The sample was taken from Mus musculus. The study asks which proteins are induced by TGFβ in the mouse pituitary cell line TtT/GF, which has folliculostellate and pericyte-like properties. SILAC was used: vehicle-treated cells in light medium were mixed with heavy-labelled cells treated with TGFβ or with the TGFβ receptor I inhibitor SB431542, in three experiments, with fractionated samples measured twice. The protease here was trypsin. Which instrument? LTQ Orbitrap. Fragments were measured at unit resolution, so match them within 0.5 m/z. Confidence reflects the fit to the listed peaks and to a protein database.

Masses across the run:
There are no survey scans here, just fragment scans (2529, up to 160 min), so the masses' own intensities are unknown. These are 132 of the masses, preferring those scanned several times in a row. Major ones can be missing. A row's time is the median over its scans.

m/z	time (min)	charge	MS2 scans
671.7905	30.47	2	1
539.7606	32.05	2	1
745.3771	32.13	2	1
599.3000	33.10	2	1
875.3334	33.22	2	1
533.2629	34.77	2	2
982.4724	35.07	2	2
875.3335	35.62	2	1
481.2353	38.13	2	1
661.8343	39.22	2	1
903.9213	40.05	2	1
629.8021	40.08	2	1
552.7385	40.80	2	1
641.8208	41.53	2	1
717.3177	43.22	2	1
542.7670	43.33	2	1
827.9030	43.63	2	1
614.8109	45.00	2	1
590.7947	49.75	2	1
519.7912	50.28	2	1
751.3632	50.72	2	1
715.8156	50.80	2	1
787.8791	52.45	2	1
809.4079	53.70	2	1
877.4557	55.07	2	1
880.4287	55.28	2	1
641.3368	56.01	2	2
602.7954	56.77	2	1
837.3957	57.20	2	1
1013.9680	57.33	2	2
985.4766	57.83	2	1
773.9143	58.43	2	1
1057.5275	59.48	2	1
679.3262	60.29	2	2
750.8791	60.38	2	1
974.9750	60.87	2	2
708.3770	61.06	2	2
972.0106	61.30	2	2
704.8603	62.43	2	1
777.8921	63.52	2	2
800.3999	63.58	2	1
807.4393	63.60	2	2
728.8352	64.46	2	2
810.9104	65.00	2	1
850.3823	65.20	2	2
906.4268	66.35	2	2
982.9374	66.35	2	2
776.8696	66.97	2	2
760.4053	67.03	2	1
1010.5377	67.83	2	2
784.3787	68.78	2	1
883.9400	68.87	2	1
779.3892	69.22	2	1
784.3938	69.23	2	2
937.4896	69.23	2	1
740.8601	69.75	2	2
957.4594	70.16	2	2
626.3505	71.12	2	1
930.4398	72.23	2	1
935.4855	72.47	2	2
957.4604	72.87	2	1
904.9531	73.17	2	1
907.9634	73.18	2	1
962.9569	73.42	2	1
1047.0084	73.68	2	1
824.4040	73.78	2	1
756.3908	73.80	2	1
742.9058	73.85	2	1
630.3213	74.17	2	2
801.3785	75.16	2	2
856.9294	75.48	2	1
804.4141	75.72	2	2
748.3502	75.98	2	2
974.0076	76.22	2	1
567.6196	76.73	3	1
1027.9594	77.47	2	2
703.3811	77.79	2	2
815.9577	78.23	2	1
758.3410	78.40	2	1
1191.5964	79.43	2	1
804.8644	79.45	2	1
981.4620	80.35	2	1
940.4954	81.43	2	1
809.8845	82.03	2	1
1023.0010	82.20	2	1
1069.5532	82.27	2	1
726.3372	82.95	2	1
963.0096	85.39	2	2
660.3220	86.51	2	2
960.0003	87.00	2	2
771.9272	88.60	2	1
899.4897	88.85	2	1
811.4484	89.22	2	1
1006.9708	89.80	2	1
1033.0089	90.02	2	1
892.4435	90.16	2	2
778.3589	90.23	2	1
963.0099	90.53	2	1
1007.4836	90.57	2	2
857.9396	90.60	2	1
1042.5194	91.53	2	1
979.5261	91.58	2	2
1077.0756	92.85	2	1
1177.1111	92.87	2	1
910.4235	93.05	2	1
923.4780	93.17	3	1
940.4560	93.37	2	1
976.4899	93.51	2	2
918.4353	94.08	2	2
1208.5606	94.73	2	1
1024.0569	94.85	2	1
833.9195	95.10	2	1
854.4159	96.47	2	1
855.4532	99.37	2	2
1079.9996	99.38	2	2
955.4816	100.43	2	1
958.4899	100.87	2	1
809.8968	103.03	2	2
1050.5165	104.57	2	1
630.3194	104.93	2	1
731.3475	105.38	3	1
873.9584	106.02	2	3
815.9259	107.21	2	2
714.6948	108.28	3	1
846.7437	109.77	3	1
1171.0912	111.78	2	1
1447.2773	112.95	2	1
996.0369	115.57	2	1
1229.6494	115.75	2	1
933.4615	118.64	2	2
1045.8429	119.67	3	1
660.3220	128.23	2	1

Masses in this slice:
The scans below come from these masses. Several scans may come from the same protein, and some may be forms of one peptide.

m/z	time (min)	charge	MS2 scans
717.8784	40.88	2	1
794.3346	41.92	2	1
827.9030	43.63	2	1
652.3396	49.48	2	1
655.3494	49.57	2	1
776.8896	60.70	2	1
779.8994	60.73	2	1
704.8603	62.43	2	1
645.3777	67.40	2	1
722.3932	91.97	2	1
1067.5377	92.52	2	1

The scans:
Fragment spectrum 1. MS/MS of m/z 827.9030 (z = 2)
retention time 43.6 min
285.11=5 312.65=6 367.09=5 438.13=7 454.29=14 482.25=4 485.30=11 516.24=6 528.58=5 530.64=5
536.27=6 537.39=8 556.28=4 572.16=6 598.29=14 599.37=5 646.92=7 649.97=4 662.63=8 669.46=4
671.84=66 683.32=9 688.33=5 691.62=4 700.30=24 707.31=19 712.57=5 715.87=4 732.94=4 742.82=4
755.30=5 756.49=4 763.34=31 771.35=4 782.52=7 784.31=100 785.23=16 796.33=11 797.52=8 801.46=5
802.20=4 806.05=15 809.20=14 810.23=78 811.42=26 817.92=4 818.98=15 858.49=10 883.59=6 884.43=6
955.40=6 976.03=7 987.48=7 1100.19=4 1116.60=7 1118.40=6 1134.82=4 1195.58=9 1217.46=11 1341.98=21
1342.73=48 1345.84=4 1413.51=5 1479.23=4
Best hit: LGAAPEEESAYVAGER[+6.0201]
Assignment confidence: confident, 99%
Other candidates: n/a
Protein: NSFL1 cofactor p47 (Nsfl1c, Q9CZ44)
Ions assigned:
485.30 y9-H2O^2
537.39 y5
671.84 y12^2
683.32 y6-NH3
700.30 y6
707.31 y13^2
818.98 p-H2O^2
858.49 y8
884.43 b9
955.40 b10
987.48 y9
1116.60 y10
1342.73 y12
1345.84 b14

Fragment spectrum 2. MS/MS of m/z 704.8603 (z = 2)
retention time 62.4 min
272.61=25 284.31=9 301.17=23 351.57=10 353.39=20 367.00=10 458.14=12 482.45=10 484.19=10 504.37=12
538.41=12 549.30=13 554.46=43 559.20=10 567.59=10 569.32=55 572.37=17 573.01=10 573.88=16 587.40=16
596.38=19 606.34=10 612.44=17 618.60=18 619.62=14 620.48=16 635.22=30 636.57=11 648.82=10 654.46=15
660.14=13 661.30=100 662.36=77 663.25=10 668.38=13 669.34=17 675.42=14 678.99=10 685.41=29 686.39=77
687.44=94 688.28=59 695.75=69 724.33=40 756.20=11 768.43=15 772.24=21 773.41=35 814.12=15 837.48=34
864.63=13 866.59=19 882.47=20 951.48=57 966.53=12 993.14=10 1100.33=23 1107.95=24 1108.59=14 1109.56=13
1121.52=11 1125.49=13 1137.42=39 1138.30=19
Best hit: DGVWNLQNEVTK[+6.0201]
Assignment confidence: confident, 99%
Other candidates: n/a
Protein: Pre-mRNA-processing-splicing factor 8 (Prpf8, Q99PV0)
Ions assigned:
353.39 y3
458.14 b4
482.45 y4
569.32 y9^2
572.37 b5
596.38 y5
668.38 b6-NH3
685.41 b6
695.75 p-H2O^2
724.33 y6
837.48 y7
951.48 y8
1137.42 y9
1138.30 y9+i

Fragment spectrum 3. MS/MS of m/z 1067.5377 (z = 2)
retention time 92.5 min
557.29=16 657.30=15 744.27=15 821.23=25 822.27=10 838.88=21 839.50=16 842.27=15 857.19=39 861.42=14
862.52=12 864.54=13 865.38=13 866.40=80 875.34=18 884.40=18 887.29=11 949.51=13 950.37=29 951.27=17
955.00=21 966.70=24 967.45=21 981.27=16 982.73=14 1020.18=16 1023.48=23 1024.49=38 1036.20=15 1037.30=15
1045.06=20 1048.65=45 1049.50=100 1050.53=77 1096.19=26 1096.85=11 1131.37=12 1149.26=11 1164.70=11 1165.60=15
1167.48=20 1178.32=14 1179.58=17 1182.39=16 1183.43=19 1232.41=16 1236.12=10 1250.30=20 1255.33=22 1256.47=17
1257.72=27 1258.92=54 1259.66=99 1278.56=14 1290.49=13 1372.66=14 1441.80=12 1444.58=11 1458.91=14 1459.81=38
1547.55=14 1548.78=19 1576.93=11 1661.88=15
Best hit: MTLDTLSIYETPSMGLLDK[+6.0201]
Assignment confidence: fairly confident, 90%
Other candidates: n/a
Protein: Eukaryotic translation initiation factor 3 subunit B (Eif3b, Q8JZQ9)
Ions assigned:
657.30 b6-H2O
744.27 b7-H2O
857.19 b8-H2O
866.40 y8
875.34 b8
949.51 y9-H2O
967.45 y9
1167.48 b10
1259.66 y11
1372.66 y12
1459.81 y13

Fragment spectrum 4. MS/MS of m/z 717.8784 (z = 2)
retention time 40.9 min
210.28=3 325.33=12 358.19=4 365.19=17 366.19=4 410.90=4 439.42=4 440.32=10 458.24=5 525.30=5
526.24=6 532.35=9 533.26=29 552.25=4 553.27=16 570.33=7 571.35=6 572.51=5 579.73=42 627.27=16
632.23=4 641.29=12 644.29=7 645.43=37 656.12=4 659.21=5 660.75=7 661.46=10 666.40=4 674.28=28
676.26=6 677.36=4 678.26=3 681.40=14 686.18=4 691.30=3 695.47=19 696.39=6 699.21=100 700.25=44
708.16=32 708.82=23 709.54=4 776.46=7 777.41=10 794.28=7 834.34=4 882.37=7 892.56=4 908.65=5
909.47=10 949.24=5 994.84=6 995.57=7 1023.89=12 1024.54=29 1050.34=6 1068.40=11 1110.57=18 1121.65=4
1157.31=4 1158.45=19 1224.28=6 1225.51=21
Best hit: LYK[+6.0201]DDQLLDDGK[+6.0201]
Assignment confidence: confident, 99%
Other candidates: n/a
Protein: Elongin-B (Elob, P62869)
Ions assigned:
210.28 y2
325.33 y3
440.32 y4
526.24 b4
553.27 y5
579.73 y10^2
641.29 b5
661.46 y11^2
666.40 y6
708.82 p-H2O^2
776.46 y7-H2O
777.41 y7-NH3
794.28 y7
882.37 b7
892.56 y8-NH3
909.47 y8
995.57 b8
1024.54 y9
1110.57 b9
1158.45 y10
1225.51 b10

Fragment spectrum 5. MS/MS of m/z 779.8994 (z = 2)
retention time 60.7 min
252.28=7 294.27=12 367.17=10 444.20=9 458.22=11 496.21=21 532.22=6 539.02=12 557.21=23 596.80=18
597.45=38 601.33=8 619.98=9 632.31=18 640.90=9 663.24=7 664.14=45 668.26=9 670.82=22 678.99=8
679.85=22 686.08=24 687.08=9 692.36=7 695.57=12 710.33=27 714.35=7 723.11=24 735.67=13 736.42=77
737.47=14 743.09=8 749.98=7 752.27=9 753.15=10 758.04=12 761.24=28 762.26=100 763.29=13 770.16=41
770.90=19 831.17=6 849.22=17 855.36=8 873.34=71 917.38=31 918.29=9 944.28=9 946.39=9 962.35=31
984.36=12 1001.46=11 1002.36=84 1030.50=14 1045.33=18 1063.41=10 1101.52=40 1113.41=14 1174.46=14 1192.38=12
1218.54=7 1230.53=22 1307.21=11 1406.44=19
Best hit: LSQEVEYLTEDVK[+6.0201]
Assignment confidence: confident, 99%
Other candidates: n/a
Protein: Nucleoprotein TPR (Tpr, F6ZDS4)
Ions assigned:
252.28 y2
367.17 y3
458.22 b4
496.21 y4
557.21 b5
668.26 b6-H2O
679.85 y11^2
692.36 y6-H2O
710.33 y6
714.35 y12-H2O^2
770.90 p-H2O^2
831.17 b7-H2O
849.22 b7
855.36 y7-H2O
873.34 y7
944.28 b8-H2O
962.35 b8
984.36 y8-H2O
1002.36 y8
1045.33 b9-H2O
1063.41 b9
1101.52 y9
1174.46 b10-H2O
1192.38 b10
1230.53 y10
1406.44 b12

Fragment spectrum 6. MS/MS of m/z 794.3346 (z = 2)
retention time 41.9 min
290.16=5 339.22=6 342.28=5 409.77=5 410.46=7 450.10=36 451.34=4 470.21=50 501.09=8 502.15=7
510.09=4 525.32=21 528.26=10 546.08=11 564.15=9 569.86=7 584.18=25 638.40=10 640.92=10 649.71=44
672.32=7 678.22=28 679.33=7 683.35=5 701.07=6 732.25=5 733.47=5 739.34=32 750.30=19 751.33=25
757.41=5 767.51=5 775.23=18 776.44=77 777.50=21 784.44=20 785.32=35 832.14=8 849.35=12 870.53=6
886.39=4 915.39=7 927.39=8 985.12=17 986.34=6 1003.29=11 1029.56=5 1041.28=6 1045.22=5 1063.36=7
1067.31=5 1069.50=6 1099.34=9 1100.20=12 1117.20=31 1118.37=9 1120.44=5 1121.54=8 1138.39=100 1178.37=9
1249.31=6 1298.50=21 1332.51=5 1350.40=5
Best hit: C[+57.0215]EC[+57.0215]PNGMTLDATGR[+6.0201]
Assignment confidence: confident, 99%
Other candidates: n/a
Protein: Fibrillin-1 (Fbn1, Q61554)
Ions assigned:
290.16 b2
339.22 y3
410.46 y4
450.10 b3
525.32 y5
569.86 y11^2
638.40 y6
640.92 y12-H2O^2
649.71 y12^2
701.07 b6-NH3
739.34 y7
785.32 p-H2O^2
832.14 b7-NH3
849.35 b7
870.53 y8
927.39 y9
1063.36 b9
1120.44 y11-H2O
1121.54 y11-NH3
1138.39 y11
1178.37 b10
1249.31 b11
1298.50 y12
1332.51 b12-H2O
1350.40 b12

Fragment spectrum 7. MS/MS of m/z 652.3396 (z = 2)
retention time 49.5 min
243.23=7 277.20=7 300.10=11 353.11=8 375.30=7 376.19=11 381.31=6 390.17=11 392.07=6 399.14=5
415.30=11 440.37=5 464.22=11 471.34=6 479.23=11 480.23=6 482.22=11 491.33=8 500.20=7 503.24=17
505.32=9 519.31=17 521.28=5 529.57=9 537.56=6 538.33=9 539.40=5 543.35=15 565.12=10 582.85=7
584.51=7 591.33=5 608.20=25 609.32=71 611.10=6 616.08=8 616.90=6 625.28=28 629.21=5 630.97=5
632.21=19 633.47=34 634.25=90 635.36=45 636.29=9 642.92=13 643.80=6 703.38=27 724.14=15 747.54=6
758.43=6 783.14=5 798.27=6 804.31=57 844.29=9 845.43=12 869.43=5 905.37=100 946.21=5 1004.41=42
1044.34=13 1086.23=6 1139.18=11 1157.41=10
Best hit: EGIVTTAEQDIK
Assignment confidence: confident, 99%
Other candidates: n/a
Protein: Heat shock protein 75 kDa, mitochondrial (Trap1, Q9CQN1)
Ions assigned:
300.10 b3
399.14 b4
482.22 b5-H2O
500.20 b5
503.24 y4
632.21 y5
703.38 y6
804.31 y7
905.37 y8
1004.41 y9
1044.34 b10
1157.41 b11

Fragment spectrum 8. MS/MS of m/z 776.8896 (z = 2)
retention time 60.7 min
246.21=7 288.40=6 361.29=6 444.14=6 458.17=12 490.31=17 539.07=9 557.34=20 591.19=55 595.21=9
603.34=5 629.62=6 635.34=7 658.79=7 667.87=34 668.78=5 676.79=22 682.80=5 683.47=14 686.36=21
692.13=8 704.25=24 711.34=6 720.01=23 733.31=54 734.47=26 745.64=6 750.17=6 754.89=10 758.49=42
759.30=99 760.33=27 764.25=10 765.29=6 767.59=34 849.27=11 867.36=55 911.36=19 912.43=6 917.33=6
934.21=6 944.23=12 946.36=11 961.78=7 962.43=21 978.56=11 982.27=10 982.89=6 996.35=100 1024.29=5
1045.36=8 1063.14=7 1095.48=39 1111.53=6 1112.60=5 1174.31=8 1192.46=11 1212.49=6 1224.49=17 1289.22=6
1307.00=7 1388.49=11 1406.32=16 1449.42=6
Against scan 5, the neutral mass is about 6.02 Da lighter. Recurring here: that scan's b4, b5, b7, b8 and b10. Moved by the same mass: that scan's y2 to 246.21, y3 to 361.29, y4 to 490.31, y6 to 704.25, y7 to 867.36.
Best hit: LSQEVEYLTEDVK
Assignment confidence: confident, 99%
Other candidates: n/a
Protein: Nucleoprotein TPR (Tpr, F6ZDS4)
Ions assigned:
246.21 y2
361.29 y3
458.17 b4
490.31 y4
539.07 b5-H2O or y9-H2O^2
557.34 b5
591.19 y5
667.87 y11-H2O^2
676.79 y11^2
686.36 b6
704.25 y6
711.34 y12-H2O^2
767.59 p-H2O^2
849.27 b7
867.36 y7
962.43 b8
996.35 y8
1045.36 b9-H2O
1095.48 y9
1192.46 b10
1224.49 y10
1388.49 b12-H2O

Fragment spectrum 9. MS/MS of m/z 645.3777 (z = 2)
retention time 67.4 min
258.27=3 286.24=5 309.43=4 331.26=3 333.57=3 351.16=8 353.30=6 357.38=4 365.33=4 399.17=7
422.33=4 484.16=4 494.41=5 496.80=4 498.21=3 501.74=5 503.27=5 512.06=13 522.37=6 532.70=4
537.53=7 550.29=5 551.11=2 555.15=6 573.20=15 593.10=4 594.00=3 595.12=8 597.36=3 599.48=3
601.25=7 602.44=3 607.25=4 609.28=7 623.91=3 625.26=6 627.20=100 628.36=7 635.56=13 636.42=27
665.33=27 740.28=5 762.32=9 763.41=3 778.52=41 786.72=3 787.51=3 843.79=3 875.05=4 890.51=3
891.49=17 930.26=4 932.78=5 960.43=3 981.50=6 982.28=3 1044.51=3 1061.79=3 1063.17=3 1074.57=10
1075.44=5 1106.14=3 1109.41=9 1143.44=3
Best hit: IDGLLIDQIQR[+6.0201]
Assignment confidence: confident, 99%
Other candidates: n/a
Protein: Small ribosomal subunit protein mS22 (Mrps22, Q9CXW2)
Ions assigned:
399.17 b4
422.33 y3
512.06 b5
550.29 y4
551.11 y4+i
597.36 a6
607.25 b6-H2O
625.26 b6
636.42 p-H2O^2
665.33 y5
740.28 b7
778.52 y6
891.49 y7
981.50 b9
1109.41 b10

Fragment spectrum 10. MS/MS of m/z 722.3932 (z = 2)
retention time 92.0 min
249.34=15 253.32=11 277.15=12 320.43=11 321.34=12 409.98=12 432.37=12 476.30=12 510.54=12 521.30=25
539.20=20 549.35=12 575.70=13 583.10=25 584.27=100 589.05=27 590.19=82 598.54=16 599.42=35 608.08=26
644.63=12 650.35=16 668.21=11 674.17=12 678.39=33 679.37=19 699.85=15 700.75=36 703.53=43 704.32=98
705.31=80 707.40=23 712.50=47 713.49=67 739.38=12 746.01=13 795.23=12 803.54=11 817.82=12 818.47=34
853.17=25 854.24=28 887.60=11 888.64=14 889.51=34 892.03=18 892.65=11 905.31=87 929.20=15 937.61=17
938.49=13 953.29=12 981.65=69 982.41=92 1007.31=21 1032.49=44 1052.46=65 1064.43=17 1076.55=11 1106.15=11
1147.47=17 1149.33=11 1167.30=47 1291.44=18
Best hit: IDYFSLDPLNIK[+6.0201]
Assignment confidence: confident, 99%
Other candidates: n/a
Protein: EH domain-binding protein 1-like protein 1 (Ehbp1l1, Q99MS7)
Ions assigned:
409.98 y7^2
539.20 b4
590.19 y5
608.08 b5-H2O
705.31 y6
713.49 p-H2O^2
739.38 b6
818.47 y7
854.24 b7
905.31 y8
1052.46 y9
1064.43 b9
1291.44 b11

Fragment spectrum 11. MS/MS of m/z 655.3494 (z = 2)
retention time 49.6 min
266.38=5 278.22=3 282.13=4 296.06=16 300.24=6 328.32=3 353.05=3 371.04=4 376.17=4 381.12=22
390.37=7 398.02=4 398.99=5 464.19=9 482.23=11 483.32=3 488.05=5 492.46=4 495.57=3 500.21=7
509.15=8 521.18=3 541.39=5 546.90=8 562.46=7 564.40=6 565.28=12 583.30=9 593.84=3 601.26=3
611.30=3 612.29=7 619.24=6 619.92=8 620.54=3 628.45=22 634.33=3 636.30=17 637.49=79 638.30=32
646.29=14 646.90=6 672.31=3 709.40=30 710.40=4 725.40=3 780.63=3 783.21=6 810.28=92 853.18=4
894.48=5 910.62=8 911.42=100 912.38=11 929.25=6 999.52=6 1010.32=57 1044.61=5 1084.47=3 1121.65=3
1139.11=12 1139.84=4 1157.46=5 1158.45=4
Compared with scan 7, this peptide measures about 6.02 Da heavier. Recurring here: scan 7's b3, b5 and b11. Moved by the same mass: that scan's y4 to 509.15, y6 to 709.40, y7 to 810.28, y8 to 911.42, y9 to 1010.32.
Best hit: EGIVTTAEQDIK[+6.0201]
Assignment confidence: confident, 99%
Other candidates: n/a
Protein: Heat shock protein 75 kDa, mitochondrial (Trap1, Q9CQN1)
Ions assigned:
282.13 b3-H2O
300.24 b3
381.12 y3 or b4-H2O
482.23 b5-H2O
483.32 b5-H2O+i
500.21 b5
509.15 y4
583.30 b6-H2O
601.26 b6
646.29 p-H2O^2
672.31 b7
709.40 y6
710.40 y6+i
783.21 b8-H2O
810.28 y7
911.42 y8
929.25 b9
1010.32 y9
1157.46 b11
1158.45 b11+i

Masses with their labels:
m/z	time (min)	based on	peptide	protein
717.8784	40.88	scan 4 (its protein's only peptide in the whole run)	LYK[+6.0201]DDQLLDDGK[+6.0201]	Elob (rests on one peptide)
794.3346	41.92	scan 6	C[+57.0215]EC[+57.0215]PNGMTLDATGR[+6.0201]	Fbn1
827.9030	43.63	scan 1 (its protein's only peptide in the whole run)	LGAAPEEESAYVAGER[+6.0201]	Nsfl1c (rests on one peptide)
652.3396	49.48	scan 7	EGIVTTAEQDIK	Trap1
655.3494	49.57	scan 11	EGIVTTAEQDIK[+6.0201]	Trap1
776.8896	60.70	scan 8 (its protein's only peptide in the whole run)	LSQEVEYLTEDVK	Tpr (rests on one peptide)
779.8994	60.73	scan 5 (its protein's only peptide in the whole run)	LSQEVEYLTEDVK[+6.0201]	Tpr (rests on one peptide)
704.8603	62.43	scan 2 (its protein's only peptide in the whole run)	DGVWNLQNEVTK[+6.0201]	Prpf8 (rests on one peptide)
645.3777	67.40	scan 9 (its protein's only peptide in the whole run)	IDGLLIDQIQR[+6.0201]	Mrps22 (rests on one peptide)
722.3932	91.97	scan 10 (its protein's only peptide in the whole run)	IDYFSLDPLNIK[+6.0201]	Ehbp1l1 (rests on one peptide)
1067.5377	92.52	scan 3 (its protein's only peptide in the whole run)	MTLDTLSIYETPSMGLLDK[+6.0201]	Eif3b (rests on one peptide)